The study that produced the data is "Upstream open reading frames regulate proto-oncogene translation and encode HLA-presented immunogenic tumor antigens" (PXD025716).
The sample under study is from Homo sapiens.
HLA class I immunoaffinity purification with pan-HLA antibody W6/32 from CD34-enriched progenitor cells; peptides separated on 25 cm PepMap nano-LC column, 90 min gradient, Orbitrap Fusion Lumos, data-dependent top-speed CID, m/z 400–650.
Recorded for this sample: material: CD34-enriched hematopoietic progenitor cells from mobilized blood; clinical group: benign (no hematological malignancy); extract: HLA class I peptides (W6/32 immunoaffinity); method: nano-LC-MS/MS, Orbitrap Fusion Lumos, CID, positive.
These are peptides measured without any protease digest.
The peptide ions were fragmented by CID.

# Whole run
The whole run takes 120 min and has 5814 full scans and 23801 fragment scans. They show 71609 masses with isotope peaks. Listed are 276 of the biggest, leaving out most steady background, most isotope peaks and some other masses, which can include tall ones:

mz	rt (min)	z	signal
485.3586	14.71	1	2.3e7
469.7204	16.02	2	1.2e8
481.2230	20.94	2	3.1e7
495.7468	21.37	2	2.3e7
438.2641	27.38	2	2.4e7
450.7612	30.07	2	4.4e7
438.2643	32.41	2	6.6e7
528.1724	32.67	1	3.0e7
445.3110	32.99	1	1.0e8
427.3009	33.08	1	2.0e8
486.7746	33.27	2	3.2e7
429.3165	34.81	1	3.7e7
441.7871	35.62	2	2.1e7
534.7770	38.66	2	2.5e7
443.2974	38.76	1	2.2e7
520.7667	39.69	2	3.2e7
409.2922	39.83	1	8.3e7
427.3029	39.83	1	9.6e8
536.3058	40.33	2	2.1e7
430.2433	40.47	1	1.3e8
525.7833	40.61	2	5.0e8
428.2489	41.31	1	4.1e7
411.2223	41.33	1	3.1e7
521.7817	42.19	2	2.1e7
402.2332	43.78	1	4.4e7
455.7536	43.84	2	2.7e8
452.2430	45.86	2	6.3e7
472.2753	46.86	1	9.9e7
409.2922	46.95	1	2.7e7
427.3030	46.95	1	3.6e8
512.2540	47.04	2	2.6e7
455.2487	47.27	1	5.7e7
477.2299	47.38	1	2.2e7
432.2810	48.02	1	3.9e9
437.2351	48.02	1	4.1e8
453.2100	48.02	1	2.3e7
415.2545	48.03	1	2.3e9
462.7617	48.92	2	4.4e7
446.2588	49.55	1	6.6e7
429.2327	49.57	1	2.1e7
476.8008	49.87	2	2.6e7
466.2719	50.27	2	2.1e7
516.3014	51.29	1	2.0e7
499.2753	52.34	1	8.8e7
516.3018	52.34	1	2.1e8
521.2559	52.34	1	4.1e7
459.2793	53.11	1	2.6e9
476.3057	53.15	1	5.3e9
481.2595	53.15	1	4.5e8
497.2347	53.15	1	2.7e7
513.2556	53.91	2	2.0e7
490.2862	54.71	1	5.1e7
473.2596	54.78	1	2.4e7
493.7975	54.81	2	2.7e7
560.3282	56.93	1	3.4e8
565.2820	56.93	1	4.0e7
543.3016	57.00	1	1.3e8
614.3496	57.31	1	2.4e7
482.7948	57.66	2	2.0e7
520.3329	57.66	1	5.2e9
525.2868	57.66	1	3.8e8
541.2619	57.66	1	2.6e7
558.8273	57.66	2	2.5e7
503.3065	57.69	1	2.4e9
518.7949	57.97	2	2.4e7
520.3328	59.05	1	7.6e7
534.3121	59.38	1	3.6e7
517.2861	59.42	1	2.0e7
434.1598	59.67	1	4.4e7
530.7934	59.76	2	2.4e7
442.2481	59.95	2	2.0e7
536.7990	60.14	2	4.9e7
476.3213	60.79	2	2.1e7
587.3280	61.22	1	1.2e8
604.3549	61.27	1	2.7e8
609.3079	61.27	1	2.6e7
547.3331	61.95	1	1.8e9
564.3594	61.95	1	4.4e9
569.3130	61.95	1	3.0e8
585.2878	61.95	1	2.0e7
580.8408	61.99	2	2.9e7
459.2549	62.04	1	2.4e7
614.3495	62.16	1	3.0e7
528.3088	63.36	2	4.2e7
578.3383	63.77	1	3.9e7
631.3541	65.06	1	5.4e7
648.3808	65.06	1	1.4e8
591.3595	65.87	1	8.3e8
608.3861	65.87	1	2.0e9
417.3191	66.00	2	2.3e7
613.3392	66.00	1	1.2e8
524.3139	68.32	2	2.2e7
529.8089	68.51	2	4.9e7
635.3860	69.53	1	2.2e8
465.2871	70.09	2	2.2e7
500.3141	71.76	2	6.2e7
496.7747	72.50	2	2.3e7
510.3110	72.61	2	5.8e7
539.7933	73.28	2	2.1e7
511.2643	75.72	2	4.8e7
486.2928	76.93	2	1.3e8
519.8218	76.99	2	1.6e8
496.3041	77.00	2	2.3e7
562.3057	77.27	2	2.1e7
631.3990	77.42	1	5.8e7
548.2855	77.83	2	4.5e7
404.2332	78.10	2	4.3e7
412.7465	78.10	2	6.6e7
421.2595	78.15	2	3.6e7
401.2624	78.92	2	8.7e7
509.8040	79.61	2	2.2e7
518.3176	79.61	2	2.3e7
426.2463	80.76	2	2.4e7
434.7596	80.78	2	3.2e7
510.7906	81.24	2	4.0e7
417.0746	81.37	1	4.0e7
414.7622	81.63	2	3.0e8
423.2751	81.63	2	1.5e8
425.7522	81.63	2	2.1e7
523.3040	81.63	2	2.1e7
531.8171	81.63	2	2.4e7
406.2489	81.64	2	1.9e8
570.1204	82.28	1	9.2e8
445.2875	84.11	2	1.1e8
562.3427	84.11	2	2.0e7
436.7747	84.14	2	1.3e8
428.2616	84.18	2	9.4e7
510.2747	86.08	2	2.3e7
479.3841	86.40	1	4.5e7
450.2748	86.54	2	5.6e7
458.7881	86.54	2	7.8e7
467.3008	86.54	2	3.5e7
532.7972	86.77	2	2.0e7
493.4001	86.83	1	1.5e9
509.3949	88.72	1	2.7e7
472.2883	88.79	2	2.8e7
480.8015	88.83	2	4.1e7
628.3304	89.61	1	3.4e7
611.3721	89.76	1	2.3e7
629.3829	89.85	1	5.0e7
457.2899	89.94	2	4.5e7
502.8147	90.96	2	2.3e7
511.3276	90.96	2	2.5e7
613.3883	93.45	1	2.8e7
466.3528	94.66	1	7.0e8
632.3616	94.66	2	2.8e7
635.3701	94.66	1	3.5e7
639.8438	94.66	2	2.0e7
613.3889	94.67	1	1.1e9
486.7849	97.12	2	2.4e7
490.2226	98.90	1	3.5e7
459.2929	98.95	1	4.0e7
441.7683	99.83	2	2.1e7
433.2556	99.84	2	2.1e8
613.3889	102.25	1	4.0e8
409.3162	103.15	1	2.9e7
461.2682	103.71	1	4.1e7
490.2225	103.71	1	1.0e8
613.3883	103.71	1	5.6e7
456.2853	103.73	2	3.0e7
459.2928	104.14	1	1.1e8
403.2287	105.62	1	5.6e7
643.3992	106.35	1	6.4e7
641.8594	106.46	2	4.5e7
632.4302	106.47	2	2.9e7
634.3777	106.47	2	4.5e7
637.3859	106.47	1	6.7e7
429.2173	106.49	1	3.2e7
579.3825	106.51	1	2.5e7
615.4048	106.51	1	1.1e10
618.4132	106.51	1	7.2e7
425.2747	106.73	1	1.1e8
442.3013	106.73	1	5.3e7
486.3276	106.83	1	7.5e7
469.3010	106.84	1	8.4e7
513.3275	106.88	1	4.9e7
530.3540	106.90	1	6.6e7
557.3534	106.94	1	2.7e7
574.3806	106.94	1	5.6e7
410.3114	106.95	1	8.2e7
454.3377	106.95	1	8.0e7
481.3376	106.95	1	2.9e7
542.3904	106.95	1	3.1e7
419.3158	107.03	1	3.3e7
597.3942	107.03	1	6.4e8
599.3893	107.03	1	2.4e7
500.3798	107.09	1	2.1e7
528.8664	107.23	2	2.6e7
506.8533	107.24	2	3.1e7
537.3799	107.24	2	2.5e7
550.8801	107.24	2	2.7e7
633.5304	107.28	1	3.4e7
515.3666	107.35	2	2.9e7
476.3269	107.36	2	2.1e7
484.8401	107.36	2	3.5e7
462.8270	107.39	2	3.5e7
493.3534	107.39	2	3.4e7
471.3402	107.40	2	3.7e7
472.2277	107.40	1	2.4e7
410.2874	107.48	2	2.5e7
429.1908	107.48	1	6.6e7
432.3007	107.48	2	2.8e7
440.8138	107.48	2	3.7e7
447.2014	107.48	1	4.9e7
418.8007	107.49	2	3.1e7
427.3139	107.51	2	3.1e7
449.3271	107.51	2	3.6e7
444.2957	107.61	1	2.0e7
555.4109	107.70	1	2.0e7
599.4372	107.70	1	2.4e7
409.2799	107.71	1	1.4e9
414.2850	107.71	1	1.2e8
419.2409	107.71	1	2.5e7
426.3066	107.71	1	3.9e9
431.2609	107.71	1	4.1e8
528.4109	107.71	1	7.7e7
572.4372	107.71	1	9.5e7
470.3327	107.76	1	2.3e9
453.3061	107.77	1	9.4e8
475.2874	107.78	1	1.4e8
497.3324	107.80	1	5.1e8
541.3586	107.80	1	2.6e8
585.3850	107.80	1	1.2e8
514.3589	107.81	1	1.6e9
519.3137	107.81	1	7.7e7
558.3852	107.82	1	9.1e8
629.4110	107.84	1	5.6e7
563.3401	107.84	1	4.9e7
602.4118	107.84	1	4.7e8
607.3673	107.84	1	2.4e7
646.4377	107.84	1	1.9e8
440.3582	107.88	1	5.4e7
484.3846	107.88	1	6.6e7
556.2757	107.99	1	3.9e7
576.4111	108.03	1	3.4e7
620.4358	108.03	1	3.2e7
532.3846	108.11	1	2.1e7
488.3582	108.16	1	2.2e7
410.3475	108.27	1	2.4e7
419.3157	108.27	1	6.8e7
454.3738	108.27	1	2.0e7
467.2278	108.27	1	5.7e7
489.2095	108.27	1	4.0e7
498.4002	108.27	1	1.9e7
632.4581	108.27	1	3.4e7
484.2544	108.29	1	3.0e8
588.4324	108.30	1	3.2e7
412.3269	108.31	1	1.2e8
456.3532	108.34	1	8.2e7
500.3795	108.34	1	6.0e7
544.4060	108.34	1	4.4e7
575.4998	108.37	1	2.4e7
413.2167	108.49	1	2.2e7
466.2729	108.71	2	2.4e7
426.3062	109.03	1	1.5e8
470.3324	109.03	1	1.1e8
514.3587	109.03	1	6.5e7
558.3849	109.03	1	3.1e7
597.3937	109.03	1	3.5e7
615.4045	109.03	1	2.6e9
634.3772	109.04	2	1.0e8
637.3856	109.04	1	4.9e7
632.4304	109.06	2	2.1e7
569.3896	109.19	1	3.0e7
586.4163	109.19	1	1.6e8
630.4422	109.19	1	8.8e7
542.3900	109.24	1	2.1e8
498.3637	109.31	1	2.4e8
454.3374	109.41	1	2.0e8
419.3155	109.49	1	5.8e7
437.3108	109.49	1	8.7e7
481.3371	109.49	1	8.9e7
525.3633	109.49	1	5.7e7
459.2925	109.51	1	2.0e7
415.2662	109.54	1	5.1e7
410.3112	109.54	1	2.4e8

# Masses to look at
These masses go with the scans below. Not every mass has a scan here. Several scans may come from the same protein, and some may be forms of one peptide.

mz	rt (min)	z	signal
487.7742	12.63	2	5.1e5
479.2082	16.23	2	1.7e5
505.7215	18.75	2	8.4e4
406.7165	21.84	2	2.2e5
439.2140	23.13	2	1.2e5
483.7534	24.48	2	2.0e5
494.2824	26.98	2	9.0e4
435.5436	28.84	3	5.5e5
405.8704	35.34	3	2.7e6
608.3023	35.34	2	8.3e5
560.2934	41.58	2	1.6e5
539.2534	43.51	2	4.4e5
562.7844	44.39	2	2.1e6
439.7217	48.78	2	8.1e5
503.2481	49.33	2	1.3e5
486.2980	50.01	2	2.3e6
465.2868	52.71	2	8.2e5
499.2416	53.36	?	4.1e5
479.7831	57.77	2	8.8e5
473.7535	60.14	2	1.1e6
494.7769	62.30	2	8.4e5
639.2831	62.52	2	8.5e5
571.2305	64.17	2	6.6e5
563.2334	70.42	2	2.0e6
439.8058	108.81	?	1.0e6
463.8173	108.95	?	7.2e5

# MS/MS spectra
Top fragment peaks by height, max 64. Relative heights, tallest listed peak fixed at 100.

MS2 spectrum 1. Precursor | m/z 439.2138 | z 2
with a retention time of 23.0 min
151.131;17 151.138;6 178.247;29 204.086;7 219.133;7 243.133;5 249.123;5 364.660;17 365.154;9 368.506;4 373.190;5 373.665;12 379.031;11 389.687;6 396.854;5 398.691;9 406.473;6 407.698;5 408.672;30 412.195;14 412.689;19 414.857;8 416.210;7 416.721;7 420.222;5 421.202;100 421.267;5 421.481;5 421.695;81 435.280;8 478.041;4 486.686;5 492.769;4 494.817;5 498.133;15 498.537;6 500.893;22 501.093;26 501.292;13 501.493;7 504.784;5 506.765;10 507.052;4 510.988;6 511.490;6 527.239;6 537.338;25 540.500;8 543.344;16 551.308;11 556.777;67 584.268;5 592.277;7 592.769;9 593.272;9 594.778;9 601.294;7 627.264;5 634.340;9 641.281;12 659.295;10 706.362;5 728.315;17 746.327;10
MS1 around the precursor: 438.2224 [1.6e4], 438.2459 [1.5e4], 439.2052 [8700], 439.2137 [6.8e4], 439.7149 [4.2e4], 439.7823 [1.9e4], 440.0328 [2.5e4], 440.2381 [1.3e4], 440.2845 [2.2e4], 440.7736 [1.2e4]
Proposed sequence: ERMGANSL, good
Identified fragments: 219.133 [y2], 592.277 [y6], 659.295 [b6], 746.327 [b7], 373.665 [b7(2+)], 527.239 [b5-H2O], 641.281 [b6-H2O], 728.315 [b7-H2O], 364.660 [b7-H2O(2+)], 365.154 [b7-NH3(2+)]

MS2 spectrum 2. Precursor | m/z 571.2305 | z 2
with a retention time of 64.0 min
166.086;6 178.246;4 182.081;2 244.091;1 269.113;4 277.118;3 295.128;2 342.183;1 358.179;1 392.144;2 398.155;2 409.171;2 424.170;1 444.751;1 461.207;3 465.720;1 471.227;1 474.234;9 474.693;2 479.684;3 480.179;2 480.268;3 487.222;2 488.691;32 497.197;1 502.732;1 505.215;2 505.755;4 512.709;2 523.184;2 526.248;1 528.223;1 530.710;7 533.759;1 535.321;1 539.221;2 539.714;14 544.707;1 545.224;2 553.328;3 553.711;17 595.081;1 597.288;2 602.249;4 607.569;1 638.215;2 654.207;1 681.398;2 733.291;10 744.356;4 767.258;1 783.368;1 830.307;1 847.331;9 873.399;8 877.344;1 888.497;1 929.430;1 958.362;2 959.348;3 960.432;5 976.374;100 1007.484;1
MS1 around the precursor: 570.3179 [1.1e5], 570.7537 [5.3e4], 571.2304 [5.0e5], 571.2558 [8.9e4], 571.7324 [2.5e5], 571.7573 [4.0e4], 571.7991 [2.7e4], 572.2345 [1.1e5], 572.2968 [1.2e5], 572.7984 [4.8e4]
Proposed sequence: M(ox)PLEDMNEF, firm
Identified fragments: 166.086 [y1], 295.128 [y2], 409.171 [y3], 358.179 [b3], 487.222 [b4], 602.249 [b5], 733.291 [b6], 847.331 [b7], 976.374 [b8], 277.118 [y2-H2O], 392.144 [y3-NH3], 523.184 [y4-NH3], 638.215 [y5-NH3], 767.258 [y6-NH3], 830.307 [b7-NH3], 958.362 [b8-H2O], 959.348 [b8-NH3], 244.091 [int. NE]
Probable second peptide in the scan: APIDEAFESY (2+), giving 182.081 [y1], 269.113 [y2], 398.155 [y3], 526.248 [b5], 545.224 [y4], 597.288 [b6], 744.356 [b7], 873.399 [b8], 960.432 [b9]

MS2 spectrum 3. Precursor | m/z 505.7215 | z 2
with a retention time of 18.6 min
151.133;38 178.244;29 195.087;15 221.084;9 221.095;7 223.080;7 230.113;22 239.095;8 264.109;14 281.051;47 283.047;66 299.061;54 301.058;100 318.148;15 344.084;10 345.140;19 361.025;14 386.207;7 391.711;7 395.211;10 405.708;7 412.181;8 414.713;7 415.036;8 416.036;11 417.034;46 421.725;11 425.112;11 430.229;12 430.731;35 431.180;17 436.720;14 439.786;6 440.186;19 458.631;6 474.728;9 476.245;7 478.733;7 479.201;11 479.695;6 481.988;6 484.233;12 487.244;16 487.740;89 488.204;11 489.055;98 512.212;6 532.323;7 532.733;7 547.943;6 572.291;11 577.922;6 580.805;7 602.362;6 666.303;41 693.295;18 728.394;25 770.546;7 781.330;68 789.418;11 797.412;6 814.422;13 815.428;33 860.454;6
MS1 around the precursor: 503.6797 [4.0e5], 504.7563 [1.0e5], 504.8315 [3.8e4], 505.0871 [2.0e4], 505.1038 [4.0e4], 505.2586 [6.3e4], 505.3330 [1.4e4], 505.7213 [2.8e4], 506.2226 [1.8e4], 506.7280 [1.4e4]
Proposed sequence: TQDPNHPAM, firm
Identified fragments: 221.095 [y2], 318.148 [y3], 666.303 [y6], 781.330 [y7], 230.113 [b2], 345.140 [b3], 693.295 [b6]

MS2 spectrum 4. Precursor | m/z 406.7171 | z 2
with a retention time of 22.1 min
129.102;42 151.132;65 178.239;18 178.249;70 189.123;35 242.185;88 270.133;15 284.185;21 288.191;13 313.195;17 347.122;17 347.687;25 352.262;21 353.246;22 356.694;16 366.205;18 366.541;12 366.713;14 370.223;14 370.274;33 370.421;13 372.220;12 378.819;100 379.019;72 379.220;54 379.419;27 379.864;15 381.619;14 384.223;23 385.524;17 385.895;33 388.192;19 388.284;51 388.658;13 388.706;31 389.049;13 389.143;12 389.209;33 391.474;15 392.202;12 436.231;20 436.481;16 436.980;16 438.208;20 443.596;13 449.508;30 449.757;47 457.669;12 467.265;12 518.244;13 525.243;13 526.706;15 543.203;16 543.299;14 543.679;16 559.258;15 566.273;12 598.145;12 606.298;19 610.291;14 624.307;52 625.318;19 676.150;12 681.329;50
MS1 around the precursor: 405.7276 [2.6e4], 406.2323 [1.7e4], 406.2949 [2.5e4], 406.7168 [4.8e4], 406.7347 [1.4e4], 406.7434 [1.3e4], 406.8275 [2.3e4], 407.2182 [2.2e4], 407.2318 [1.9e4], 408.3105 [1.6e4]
Proposed sequence: THQASVGL, good
Identified fragments: 189.123 [y2], 288.191 [y3], 438.208 [b4], 525.243 [b5], 624.307 [b6], 681.329 [b7], 606.298 [b6-H2O]

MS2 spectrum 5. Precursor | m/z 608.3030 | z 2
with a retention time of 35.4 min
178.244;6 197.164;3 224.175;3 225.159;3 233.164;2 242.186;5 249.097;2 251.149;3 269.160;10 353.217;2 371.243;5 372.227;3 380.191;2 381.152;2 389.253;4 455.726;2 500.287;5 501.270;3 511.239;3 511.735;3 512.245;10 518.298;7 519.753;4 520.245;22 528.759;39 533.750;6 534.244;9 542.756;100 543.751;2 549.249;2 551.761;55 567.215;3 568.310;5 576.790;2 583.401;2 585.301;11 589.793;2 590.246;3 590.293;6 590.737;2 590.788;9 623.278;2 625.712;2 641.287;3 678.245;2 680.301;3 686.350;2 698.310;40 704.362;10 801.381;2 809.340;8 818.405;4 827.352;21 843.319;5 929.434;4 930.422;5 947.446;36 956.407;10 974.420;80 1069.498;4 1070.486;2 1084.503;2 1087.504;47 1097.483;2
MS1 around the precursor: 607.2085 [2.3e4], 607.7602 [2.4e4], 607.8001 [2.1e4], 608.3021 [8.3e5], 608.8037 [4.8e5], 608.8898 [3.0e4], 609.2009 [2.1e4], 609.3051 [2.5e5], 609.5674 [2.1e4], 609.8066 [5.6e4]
Proposed sequence: KLFEGENEHL, firm
Identified fragments: 269.160 [y2], 512.245 [y4], 641.287 [y5], 698.310 [y6], 827.352 [y7], 974.420 [y8], 1087.504 [y9], 242.186 [b2], 389.253 [b3], 518.298 [b4], 704.362 [b6], 818.405 [b7], 947.446 [b8], 1084.503 [b9], 542.756 [b9(2+)], 251.149 [y2-H2O], 380.191 [y3-H2O], 623.278 [y5-H2O], 680.301 [y6-H2O], 809.340 [y7-H2O], 956.407 [y8-H2O], 1069.498 [y9-H2O], 1070.486 [y9-NH3], 224.175 [b2-H2O], 225.159 [b2-NH3], 371.243 [b3-H2O], 372.227 [b3-NH3], 500.287 [b4-H2O], 501.270 [b4-NH3], 686.350 [b6-H2O], 801.381 [b7-NH3], 929.434 [b8-H2O], 930.422 [b8-NH3], 533.750 [b9-H2O(2+)], 534.244 [b9-NH3(2+)], 381.152 [int. NEH]

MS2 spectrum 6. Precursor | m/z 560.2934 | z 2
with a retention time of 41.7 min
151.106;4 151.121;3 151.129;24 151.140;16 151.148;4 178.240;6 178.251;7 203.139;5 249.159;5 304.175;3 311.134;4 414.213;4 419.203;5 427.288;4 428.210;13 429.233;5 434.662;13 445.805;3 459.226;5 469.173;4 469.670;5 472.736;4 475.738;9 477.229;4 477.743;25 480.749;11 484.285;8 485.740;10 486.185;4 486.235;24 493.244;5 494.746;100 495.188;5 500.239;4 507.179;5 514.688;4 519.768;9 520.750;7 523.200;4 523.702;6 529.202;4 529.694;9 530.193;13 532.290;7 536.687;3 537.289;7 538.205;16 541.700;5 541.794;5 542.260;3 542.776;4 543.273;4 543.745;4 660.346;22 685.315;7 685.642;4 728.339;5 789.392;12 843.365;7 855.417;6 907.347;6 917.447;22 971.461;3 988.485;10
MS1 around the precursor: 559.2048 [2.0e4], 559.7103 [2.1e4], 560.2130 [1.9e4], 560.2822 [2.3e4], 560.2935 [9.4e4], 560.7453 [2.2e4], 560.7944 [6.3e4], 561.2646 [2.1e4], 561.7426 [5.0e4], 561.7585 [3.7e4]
Proposed sequence: FRDIQEQAL, firm
Identified fragments: 203.139 [y2], 304.175 [b2], 419.203 [b3], 532.290 [b4], 660.346 [b5], 789.392 [b6], 917.447 [b7], 459.226 [b7(2+)], 988.485 [b8], 494.746 [b8(2+)], 971.461 [b8-NH3], 485.740 [b8-H2O(2+)], 486.235 [b8-NH3(2+)]

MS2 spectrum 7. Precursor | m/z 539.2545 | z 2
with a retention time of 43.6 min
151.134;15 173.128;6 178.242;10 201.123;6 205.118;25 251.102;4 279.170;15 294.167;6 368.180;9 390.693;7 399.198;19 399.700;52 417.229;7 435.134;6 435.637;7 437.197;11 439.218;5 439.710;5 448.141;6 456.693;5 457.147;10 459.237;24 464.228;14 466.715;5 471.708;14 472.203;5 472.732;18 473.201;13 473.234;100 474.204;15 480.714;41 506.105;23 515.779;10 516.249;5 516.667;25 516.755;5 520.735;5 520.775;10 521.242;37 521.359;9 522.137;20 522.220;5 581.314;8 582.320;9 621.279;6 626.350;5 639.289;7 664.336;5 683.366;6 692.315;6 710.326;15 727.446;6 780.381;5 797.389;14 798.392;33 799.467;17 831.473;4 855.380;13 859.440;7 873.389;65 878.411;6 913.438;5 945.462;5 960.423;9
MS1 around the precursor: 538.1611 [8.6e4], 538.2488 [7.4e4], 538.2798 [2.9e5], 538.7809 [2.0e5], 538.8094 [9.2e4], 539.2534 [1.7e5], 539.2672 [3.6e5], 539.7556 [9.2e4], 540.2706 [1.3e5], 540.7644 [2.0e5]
Proposed sequence: EHFPQAYSV, firm
Identified fragments: 205.118 [y2], 368.180 [y3], 439.218 [y4], 664.336 [y6], 639.289 [b5], 710.326 [b6], 873.389 [b7], 437.197 [b7(2+)], 960.423 [b8], 480.714 [b8(2+)], 621.279 [b5-H2O], 692.315 [b6-H2O], 855.380 [b7-H2O], 471.708 [b8-H2O(2+)], 472.203 [b8-NH3(2+)]

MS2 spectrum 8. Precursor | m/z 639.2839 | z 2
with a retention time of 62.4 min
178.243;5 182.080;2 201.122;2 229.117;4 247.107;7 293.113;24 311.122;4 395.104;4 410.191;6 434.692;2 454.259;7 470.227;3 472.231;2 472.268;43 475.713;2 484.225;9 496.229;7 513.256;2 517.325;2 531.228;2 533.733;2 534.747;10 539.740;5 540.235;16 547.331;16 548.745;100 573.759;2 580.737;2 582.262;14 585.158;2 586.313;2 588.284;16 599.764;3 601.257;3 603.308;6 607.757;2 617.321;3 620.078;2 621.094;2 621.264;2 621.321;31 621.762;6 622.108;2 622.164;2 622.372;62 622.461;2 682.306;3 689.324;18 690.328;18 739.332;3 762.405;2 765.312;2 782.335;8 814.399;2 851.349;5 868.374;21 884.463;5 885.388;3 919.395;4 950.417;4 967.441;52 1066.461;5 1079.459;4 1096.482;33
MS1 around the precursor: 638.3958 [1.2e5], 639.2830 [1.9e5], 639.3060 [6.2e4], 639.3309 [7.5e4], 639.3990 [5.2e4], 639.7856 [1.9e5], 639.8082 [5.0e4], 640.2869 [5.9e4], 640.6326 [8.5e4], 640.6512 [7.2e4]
Proposed sequence: NPFHWGEVEY, firm
Identified fragments: 182.080 [y1], 311.122 [y2], 410.191 [y3], 782.335 [y6], 919.395 [y7], 1066.461 [y8], 533.733 [y8(2+)], 582.262 [y9(2+)], 496.229 [b4], 682.306 [b5], 739.332 [b6], 868.374 [b7], 434.692 [b7(2+)], 967.441 [b8], 484.225 [b8(2+)], 1096.482 [b9], 548.745 [b9(2+)], 293.113 [y2-H2O], 851.349 [b7-NH3], 950.417 [b8-NH3], 475.713 [b8-NH3(2+)], 1079.459 [b9-NH3], 539.740 [b9-H2O(2+)], 540.235 [b9-NH3(2+)], 201.122 [int. EV-CO], 229.117 [int. EV]

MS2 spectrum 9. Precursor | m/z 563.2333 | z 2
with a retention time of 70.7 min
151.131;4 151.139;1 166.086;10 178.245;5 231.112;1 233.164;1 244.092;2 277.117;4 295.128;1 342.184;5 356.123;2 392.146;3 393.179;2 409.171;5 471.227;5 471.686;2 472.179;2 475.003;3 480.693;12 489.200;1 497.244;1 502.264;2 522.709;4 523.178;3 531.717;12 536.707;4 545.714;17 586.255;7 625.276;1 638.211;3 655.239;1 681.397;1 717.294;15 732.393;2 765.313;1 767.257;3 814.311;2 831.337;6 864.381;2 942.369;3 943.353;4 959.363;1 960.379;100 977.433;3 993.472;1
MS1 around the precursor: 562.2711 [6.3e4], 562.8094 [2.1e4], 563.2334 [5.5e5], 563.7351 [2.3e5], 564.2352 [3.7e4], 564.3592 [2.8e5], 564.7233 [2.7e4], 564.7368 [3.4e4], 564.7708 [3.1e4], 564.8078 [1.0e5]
Against scan 2, this peptide measures about 15.99 Da lighter. The peaks in common include that scan's y1, y2 and y3. Shifted by that mass: scan 2's b3 to 342.184, b4 to 471.227, b5 to 586.255, b6 to 717.294, b7 to 831.337.
Proposed sequence: MPLEDMNEF, good
Identified fragments: 166.086 [y1], 295.128 [y2], 409.171 [y3], 655.239 [y5], 342.184 [b3], 471.227 [b4], 586.255 [b5], 717.294 [b6], 831.337 [b7], 960.379 [b8], 277.117 [y2-H2O], 392.146 [y3-NH3], 638.211 [y5-NH3], 767.257 [y6-NH3], 814.311 [b7-NH3], 942.369 [b8-H2O], 943.353 [b8-NH3], 244.092 [int. NE], 489.200 [int. LEDM]

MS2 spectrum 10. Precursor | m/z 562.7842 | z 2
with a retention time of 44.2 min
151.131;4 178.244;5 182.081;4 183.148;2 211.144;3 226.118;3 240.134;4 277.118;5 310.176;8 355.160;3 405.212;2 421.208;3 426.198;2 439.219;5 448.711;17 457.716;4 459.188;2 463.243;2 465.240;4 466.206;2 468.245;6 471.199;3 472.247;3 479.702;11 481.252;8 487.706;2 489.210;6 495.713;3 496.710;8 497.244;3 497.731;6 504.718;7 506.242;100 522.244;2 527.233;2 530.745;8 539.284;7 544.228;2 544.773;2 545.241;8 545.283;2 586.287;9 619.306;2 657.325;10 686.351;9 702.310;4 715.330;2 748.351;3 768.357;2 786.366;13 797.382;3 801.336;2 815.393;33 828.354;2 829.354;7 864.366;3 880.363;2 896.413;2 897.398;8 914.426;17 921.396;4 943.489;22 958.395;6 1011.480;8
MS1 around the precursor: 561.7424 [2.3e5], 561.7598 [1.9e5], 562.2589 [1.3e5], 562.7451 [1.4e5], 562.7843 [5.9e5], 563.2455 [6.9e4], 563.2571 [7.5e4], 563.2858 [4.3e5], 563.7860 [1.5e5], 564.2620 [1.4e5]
Proposed sequence: LPQEAFEKY, firm
Identified fragments: 182.081 [y1], 310.176 [y2], 439.219 [y3], 586.287 [y4], 657.325 [y5], 786.366 [y6], 914.426 [y7], 457.716 [y7(2+)], 1011.480 [y8], 506.242 [y8(2+)], 211.144 [b2], 468.245 [b4], 539.284 [b5], 686.351 [b6], 815.393 [b7], 943.489 [b8], 472.247 [b8(2+)], 421.208 [y3-H2O], 768.357 [y6-H2O], 896.413 [y7-H2O], 897.398 [y7-NH3], 448.711 [y7-H2O(2+)], 497.731 [y8-NH3(2+)], 797.382 [b7-H2O], 463.243 [b8-H2O(2+)], 183.148 [a2], 226.118 [int. PQ], 277.118 [int. FE], 355.160 [int. PQE], 405.212 [int. FEK], 426.198 [int. PQEA], 702.310 [int. PQEAFE]

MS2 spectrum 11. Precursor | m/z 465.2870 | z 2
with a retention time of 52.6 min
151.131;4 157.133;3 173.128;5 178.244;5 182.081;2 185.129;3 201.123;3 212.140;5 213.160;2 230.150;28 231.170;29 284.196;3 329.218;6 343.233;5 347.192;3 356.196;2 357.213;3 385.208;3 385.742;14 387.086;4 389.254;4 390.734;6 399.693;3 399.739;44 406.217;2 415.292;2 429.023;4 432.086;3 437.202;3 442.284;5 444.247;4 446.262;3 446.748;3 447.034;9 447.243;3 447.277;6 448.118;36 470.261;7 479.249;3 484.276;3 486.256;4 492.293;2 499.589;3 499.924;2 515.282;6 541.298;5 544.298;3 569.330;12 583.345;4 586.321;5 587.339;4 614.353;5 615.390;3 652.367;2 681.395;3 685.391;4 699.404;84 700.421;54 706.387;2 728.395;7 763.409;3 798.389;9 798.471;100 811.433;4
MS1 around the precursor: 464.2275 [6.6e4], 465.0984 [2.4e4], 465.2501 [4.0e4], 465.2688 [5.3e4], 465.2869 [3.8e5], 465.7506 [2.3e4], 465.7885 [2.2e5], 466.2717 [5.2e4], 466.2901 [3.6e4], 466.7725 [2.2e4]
Proposed sequence: TKIGDAIVL, firm
Identified fragments: 231.170 [y2], 415.292 [y4], 587.339 [y6], 700.421 [y7], 230.150 [b2], 343.233 [b3], 515.282 [b5], 586.321 [b6], 699.404 [b7], 798.471 [b8], 399.739 [b8(2+)], 213.160 [y2-H2O], 569.330 [y6-H2O], 212.140 [b2-H2O], 681.395 [b7-H2O], 390.734 [b8-H2O(2+)], 157.133 [int. AI-CO], 185.129 [int. AI], 284.196 [int. AIV]

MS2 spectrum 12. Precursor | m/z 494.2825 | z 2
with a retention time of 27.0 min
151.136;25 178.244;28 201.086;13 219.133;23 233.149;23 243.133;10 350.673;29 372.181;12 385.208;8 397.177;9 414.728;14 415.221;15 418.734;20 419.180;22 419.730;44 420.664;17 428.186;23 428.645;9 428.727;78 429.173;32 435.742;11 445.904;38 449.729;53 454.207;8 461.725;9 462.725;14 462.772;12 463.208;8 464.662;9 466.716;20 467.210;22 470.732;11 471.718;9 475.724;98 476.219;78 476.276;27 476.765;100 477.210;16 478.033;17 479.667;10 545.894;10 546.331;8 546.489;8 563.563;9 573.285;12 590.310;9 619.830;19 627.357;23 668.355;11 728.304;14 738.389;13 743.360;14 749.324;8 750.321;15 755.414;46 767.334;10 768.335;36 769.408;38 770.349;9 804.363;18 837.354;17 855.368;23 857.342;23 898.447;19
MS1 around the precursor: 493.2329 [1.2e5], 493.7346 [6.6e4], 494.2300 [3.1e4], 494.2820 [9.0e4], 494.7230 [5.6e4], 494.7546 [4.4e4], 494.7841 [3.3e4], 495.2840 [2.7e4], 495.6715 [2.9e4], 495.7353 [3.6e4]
Proposed sequence: QRITGAQTL, firm
Identified fragments: 233.149 [y2], 590.310 [y6], 627.357 [b6], 755.414 [b7], 415.221 [y4-NH3], 573.285 [y6-NH3], 738.389 [b7-NH3], 419.730 [b8-H2O(2+)]

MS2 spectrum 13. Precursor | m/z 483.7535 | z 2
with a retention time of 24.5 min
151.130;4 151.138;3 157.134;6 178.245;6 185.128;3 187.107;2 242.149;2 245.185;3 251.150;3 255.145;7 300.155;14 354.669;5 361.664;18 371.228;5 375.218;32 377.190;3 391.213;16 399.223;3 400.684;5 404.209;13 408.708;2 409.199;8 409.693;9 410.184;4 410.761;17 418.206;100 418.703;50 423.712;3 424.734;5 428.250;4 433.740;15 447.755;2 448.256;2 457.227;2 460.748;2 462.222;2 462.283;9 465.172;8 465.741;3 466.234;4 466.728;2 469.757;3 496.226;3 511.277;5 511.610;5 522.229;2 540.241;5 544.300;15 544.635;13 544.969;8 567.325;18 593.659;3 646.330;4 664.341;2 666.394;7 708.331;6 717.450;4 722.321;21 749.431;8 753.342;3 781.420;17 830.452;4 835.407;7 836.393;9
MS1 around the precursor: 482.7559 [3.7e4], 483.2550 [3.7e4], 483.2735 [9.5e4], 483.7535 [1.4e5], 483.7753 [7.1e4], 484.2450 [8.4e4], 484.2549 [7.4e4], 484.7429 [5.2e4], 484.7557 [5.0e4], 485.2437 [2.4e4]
Proposed sequence: HRDSPEIL, fair
Identified fragments: 245.185 [y2], 496.226 [b4], 722.321 [b6], 361.664 [b6(2+)], 835.407 [b7], 418.206 [b7(2+)], 409.693 [b7-NH3(2+)]
Probable second peptide in the scan: ALDVSPKHV (2+), giving 185.128 [b2], 255.145 [y2], 300.155 [b3], 399.223 [b4], 567.325 [y5], 666.394 [y6], 781.420 [y7]

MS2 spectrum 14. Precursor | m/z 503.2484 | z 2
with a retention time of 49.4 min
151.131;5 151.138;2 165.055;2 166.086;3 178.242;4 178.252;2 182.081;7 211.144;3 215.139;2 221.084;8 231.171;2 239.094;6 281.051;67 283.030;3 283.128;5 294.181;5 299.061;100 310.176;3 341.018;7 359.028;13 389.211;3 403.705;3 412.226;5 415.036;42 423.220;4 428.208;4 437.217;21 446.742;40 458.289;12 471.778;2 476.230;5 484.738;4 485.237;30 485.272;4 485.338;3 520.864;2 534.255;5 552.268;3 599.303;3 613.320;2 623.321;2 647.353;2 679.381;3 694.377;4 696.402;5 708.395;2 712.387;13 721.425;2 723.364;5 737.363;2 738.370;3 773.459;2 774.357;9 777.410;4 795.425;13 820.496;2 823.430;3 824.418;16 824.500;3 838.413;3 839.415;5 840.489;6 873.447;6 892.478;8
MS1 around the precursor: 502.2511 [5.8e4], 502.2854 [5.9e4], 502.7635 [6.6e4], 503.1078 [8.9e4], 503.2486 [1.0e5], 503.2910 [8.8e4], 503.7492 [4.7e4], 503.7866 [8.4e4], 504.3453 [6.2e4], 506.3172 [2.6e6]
Proposed sequence: QPDLPATTY, good
Identified fragments: 182.081 [y1], 283.128 [y2], 552.268 [y5], 723.364 [b7], 824.418 [b8], 534.255 [b5-NH3]
Probable second peptide in the scan: LPSSEVVKF (2+), giving 166.086 [y1], 211.144 [b2], 294.181 [y2], 613.320 [b6], 708.395 [y6], 712.387 [b7], 795.425 [y7], 892.478 [y8]

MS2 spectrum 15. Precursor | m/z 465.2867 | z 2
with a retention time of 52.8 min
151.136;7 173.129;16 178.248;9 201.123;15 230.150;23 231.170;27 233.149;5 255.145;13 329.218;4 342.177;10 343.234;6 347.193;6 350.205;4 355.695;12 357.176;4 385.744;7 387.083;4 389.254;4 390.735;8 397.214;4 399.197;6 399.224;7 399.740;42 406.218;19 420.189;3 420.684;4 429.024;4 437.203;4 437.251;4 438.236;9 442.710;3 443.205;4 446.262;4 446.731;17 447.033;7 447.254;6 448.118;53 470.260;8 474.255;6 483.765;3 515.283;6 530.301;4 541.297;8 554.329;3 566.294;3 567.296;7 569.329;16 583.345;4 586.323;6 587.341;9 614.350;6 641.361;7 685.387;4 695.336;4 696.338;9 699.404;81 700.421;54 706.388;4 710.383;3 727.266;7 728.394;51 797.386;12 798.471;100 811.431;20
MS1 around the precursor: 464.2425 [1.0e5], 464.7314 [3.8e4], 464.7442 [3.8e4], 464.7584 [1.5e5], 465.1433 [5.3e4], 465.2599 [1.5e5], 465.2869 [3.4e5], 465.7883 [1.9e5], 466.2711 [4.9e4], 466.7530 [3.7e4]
Same precursor as scan 11 and at about the same time. Recurring here: scan 11's b5, b6, b7, b8, b8(2+), y2, y6 and y7.
Proposed sequence: TKIGDAIVL, firm
Identified fragments: 231.170 [y2], 587.341 [y6], 700.421 [y7], 230.150 [b2], 343.234 [b3], 515.283 [b5], 586.323 [b6], 699.404 [b7], 350.205 [b7(2+)], 798.471 [b8], 399.740 [b8(2+)], 569.329 [y6-H2O], 390.735 [b8-H2O(2+)], 357.176 [int. IGDA], 399.224 [int. DAIV]

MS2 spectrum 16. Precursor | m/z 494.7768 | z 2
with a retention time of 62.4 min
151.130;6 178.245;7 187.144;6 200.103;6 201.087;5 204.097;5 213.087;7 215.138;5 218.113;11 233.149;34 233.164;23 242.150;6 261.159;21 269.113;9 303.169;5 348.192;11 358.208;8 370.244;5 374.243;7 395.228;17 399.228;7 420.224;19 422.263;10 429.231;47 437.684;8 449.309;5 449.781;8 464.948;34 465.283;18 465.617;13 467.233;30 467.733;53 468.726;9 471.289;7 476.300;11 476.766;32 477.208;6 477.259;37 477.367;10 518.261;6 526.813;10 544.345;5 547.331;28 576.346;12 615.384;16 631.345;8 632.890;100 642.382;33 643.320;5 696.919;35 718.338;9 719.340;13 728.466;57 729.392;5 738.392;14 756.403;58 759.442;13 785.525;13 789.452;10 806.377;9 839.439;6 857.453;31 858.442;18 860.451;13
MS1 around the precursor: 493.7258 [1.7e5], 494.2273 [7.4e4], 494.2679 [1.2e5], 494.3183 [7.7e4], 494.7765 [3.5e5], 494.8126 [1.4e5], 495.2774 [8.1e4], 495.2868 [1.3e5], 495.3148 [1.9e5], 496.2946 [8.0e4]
Proposed sequence: SHAVFTITI, good
Identified fragments: 233.149 [y2], 643.320 [b6], 756.403 [b7], 857.453 [b8], 429.231 [b8(2+)], 215.138 [y2-H2O], 738.392 [b7-H2O], 839.439 [b8-H2O], 420.224 [b8-H2O(2+)], 348.192 [int. VFT]

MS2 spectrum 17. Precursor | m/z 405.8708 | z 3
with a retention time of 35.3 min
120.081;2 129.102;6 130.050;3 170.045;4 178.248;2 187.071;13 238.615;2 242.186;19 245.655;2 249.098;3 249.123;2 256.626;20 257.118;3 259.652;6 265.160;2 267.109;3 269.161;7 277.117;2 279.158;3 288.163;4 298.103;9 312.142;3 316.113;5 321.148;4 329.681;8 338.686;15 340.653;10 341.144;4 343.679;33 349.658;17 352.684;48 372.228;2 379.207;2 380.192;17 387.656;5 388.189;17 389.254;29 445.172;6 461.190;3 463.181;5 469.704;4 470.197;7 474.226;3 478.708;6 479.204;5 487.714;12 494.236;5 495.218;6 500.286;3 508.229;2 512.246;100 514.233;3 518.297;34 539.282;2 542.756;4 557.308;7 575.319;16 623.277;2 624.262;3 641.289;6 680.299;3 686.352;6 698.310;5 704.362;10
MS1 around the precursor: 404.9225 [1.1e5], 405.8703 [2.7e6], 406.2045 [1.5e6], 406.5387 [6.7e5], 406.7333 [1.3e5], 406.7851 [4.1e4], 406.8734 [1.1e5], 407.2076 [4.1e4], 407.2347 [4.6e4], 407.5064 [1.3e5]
The same neutral mass as scan 5, at another charge and at about the same time. Shared peaks include scan 5's b3, b4, b6, b9(2+), y2, y4, y5 and y6.
Proposed sequence: KLFEGENEHL, firm
Identified fragments: 269.161 [y2], 512.246 [y4], 256.626 [y4(2+)], 641.289 [y5], 321.148 [y5(2+)], 698.310 [y6], 349.658 [y6(2+)], 487.714 [y8(2+)], 242.186 [b2], 389.254 [b3], 518.297 [b4], 259.652 [b4(2+)], 575.319 [b5], 288.163 [b5(2+)], 704.362 [b6], 352.684 [b6(2+)], 474.226 [b8(2+)], 542.756 [b9(2+)], 380.192 [y3-H2O], 494.236 [y4-H2O], 495.218 [y4-NH3], 623.277 [y5-H2O], 624.262 [y5-NH3], 312.142 [y5-H2O(2+)], 680.299 [y6-H2O], 340.653 [y6-H2O(2+)], 341.144 [y6-NH3(2+)], 478.708 [y8-H2O(2+)], 479.204 [y8-NH3(2+)], 372.228 [b3-NH3], 500.286 [b4-H2O], 557.308 [b5-H2O], 279.158 [b5-H2O(2+)], 686.352 [b6-H2O], 343.679 [b6-H2O(2+)], 187.071 [int. EG], 249.098 [int. EH-H2O], 249.123 [int. FE-CO], 267.109 [int. EH], 277.117 [int. FE], 298.103 [int. EGE-H2O], 316.113 [int. EGE], 463.181 [int. FEGE], 120.081 [immonium F]

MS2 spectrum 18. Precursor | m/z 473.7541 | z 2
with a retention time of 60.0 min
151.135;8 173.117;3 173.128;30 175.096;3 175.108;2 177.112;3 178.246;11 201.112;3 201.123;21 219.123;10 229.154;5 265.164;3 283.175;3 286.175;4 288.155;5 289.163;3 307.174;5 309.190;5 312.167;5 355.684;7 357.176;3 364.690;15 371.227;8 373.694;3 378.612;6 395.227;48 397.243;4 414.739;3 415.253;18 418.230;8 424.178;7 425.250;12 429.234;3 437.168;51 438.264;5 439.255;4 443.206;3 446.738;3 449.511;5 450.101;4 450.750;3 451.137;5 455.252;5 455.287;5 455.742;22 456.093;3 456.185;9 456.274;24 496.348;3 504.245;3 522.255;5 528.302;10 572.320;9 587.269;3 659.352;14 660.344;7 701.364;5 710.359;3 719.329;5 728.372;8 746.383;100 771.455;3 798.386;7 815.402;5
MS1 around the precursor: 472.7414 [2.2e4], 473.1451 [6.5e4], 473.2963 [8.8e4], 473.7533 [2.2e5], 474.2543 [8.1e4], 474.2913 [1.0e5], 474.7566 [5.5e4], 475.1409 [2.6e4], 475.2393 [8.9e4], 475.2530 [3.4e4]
Proposed sequence: SLSSFLHGV, firm
Identified fragments: 175.108 [y2], 312.167 [y3], 425.250 [y4], 572.320 [y5], 659.352 [y6], 746.383 [y7], 373.694 [y7(2+)], 201.123 [b2], 288.155 [b3], 522.255 [b5], 728.372 [y7-H2O], 364.690 [y7-H2O(2+)], 357.176 [b4-H2O], 504.245 [b5-H2O], 173.128 [a2]

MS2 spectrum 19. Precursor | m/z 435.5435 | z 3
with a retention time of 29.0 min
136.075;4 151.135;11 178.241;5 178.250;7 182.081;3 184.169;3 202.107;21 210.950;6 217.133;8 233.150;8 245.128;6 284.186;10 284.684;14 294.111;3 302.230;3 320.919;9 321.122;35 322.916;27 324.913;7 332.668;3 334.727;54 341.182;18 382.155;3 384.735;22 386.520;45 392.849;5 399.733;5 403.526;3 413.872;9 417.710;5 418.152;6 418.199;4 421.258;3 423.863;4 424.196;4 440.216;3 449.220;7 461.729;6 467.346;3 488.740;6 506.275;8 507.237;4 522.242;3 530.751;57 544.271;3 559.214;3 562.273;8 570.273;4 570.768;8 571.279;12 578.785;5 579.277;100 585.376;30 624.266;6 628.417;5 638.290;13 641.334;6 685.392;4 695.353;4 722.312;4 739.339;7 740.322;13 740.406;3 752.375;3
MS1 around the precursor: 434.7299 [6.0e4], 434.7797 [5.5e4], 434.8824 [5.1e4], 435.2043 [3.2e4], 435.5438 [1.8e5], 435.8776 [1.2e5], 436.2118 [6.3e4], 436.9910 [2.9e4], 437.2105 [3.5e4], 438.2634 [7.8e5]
Proposed sequence: FPYSENKEKY, firm
Identified fragments: 182.081 [y1], 341.182 [y5(2+)], 449.220 [y7(2+)], 530.751 [y8(2+)], 579.277 [y9(2+)], 386.520 [y9(3+)], 245.128 [b2], 624.266 [b5], 562.273 [b9(2+)], 332.668 [y5-NH3(2+)], 440.216 [y7-H2O(2+)], 522.242 [y8-NH3(2+)], 570.273 [y9-H2O(2+)], 570.768 [y9-NH3(2+)], 217.133 [a2], 136.075 [immonium Y]

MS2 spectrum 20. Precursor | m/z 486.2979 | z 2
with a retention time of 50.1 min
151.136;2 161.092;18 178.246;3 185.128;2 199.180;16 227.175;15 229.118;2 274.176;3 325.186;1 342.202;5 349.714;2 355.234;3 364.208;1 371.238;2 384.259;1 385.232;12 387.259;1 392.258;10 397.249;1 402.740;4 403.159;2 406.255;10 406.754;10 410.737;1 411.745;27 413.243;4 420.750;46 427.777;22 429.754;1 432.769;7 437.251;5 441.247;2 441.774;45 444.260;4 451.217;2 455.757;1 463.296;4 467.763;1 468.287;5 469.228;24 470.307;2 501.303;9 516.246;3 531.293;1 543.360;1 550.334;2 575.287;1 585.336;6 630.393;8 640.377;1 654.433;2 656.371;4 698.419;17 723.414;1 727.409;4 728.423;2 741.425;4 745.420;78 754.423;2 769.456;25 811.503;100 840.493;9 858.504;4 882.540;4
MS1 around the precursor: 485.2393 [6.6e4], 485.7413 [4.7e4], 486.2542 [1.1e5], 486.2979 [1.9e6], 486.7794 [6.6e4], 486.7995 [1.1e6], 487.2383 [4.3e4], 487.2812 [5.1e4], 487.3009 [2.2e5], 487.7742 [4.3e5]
Proposed sequence: ILDSRLIAA, firm
Identified fragments: 161.092 [y2], 274.176 [y3], 387.259 [y4], 543.360 [y5], 630.393 [y6], 745.420 [y7], 858.504 [y8], 429.754 [y8(2+)], 227.175 [b2], 342.202 [b3], 585.336 [b5], 698.419 [b6], 349.714 [b6(2+)], 811.503 [b7], 406.255 [b7(2+)], 882.540 [b8], 441.774 [b8(2+)], 727.409 [y7-H2O], 364.208 [y7-H2O(2+)], 840.493 [y8-H2O], 420.750 [y8-H2O(2+)], 397.249 [b7-H2O(2+)], 432.769 [b8-H2O(2+)], 199.180 [a2], 185.128 [int. IA], 229.118 [int. LD], 470.307 [int. SRLI], 406.754 [b7(2+) iso1]

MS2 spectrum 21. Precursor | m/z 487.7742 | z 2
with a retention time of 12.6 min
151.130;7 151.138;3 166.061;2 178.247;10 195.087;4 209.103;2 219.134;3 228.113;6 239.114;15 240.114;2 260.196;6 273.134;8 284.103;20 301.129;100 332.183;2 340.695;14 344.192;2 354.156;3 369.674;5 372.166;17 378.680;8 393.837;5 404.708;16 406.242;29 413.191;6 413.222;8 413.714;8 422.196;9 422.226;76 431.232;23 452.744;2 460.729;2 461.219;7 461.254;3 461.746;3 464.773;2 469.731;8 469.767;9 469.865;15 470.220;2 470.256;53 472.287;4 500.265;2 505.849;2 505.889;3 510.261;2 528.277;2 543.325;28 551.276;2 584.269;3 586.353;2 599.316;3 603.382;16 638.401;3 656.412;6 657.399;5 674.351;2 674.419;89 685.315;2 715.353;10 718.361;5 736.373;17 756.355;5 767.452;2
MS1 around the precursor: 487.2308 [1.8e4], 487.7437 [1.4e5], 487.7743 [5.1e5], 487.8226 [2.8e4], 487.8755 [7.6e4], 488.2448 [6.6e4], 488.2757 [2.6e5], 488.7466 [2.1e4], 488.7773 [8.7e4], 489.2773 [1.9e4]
Proposed sequence: YHAKSQKL, firm
Identified fragments: 260.196 [y2], 603.382 [y5], 674.419 [y6], 406.242 [y7(2+)], 301.129 [b2], 372.166 [b3], 500.265 [b4], 715.353 [b6], 422.226 [b7(2+)], 586.353 [y5-NH3], 656.412 [y6-H2O], 354.156 [b3-H2O], 413.222 [b7-H2O(2+)], 413.714 [b7-NH3(2+)], 273.134 [a2], 209.103 [int. HA], 344.192 [int. KSQ], 472.287 [int. KSQK]
Probable second peptide in the scan: THHAHTASL (2+), giving 219.134 [y2], 239.114 [b2], 528.277 [y5], 584.269 [b5], 599.316 [y6], 685.315 [b6], 736.373 [y7], 756.355 [b7]

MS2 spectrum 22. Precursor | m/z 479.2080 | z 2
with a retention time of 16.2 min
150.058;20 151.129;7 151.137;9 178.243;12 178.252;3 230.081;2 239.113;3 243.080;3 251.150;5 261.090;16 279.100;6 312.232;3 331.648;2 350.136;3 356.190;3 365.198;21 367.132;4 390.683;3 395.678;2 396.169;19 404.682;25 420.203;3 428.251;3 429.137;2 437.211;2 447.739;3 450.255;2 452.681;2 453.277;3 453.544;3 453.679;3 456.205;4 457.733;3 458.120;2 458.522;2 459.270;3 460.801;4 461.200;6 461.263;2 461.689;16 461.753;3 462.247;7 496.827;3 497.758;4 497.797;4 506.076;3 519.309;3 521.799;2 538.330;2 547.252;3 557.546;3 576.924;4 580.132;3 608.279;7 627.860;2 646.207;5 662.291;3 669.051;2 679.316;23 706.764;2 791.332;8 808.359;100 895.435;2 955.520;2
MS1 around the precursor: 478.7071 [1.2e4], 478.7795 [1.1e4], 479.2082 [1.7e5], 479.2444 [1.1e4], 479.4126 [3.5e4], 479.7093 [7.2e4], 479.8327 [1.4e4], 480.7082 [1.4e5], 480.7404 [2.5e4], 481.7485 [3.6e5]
Proposed sequence: LHNENAEM, firm
Identified fragments: 150.058 [y1], 279.100 [y2], 350.136 [y3], 251.150 [b2], 365.198 [b3], 608.279 [b5], 679.316 [b6], 808.359 [b7], 404.682 [b7(2+)], 261.090 [y2-H2O], 662.291 [b6-NH3], 331.648 [b6-NH3(2+)], 791.332 [b7-NH3], 395.678 [b7-H2O(2+)], 396.169 [b7-NH3(2+)]

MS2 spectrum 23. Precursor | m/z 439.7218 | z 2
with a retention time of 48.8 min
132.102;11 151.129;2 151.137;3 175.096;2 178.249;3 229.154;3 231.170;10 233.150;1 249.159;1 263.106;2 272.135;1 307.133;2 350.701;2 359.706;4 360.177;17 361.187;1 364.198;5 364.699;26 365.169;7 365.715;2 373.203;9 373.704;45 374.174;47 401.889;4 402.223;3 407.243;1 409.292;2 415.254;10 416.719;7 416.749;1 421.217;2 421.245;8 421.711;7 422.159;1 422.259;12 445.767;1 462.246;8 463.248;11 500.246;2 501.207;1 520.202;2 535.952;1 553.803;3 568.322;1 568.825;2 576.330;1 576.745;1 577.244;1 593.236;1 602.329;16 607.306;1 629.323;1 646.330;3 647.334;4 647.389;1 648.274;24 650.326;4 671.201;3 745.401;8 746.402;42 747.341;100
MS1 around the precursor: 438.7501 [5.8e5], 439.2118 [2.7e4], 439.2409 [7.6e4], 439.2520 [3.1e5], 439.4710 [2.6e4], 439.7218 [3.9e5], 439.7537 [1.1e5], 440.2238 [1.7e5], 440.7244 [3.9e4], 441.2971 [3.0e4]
Proposed sequence: DRDGGFVL, firm
Identified fragments: 132.102 [y1], 231.170 [y2], 607.306 [y6], 272.135 [b2], 501.207 [b5], 648.274 [b6], 747.341 [b7], 374.174 [b7(2+)], 745.401 [y7-H2O], 373.203 [y7-H2O(2+)], 365.169 [b7-H2O(2+)], 361.187 [int. GGFV]

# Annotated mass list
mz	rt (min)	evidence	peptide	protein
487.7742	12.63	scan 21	YHAKSQKL	IQGAP2
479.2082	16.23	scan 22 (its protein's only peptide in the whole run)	LHNENAEM	UBE2Z (rests on one peptide)
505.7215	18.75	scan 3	TQDPNHPAM	CHD5
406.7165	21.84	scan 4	THQASVGL	CARHSP1
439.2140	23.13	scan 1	ERMGANSL	HNRNPM
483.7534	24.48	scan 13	HRDSPEIL (uncertain)	ALS2, if the peptide is right
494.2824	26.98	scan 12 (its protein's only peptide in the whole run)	QRITGAQTL	LRRC8D (rests on one peptide)
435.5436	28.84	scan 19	FPYSENKEKY	PSIP1
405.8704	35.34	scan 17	KLFEGENEHL	IQGAP2
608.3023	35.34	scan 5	KLFEGENEHL	IQGAP2
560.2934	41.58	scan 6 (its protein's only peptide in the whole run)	FRDIQEQAL	KAT6A (rests on one peptide)
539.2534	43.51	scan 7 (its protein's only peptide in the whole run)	EHFPQAYSV	PTPN23 (rests on one peptide)
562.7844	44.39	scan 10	LPQEAFEKY	SMC3
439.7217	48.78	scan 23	DRDGGFVL	OBSL1
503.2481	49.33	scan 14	QPDLPATTY	RFWD3
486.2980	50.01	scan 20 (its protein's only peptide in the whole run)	ILDSRLIAA	CBX6 (rests on one peptide)
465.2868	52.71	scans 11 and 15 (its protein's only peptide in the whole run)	TKIGDAIVL	POLE2 (rests on one peptide)
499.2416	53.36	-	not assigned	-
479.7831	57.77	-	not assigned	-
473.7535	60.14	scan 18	SLSSFLHGV	ALS2
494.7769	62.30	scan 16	SHAVFTITI	KIF15
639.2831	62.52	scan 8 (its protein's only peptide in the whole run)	NPFHWGEVEY	FAR1 (rests on one peptide)
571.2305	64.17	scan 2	M(ox)PLEDMNEF	RPA2
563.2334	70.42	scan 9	MPLEDMNEF	RPA2
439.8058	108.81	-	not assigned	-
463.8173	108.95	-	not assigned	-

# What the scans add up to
- Scans 5, 17 and 21: 2 peptides of Ras GTPase-activating-like protein IQGAP2 (IQGAP2, Q13576). These scans cover residues 499-506 and 1152-1161 of its 1575 residues.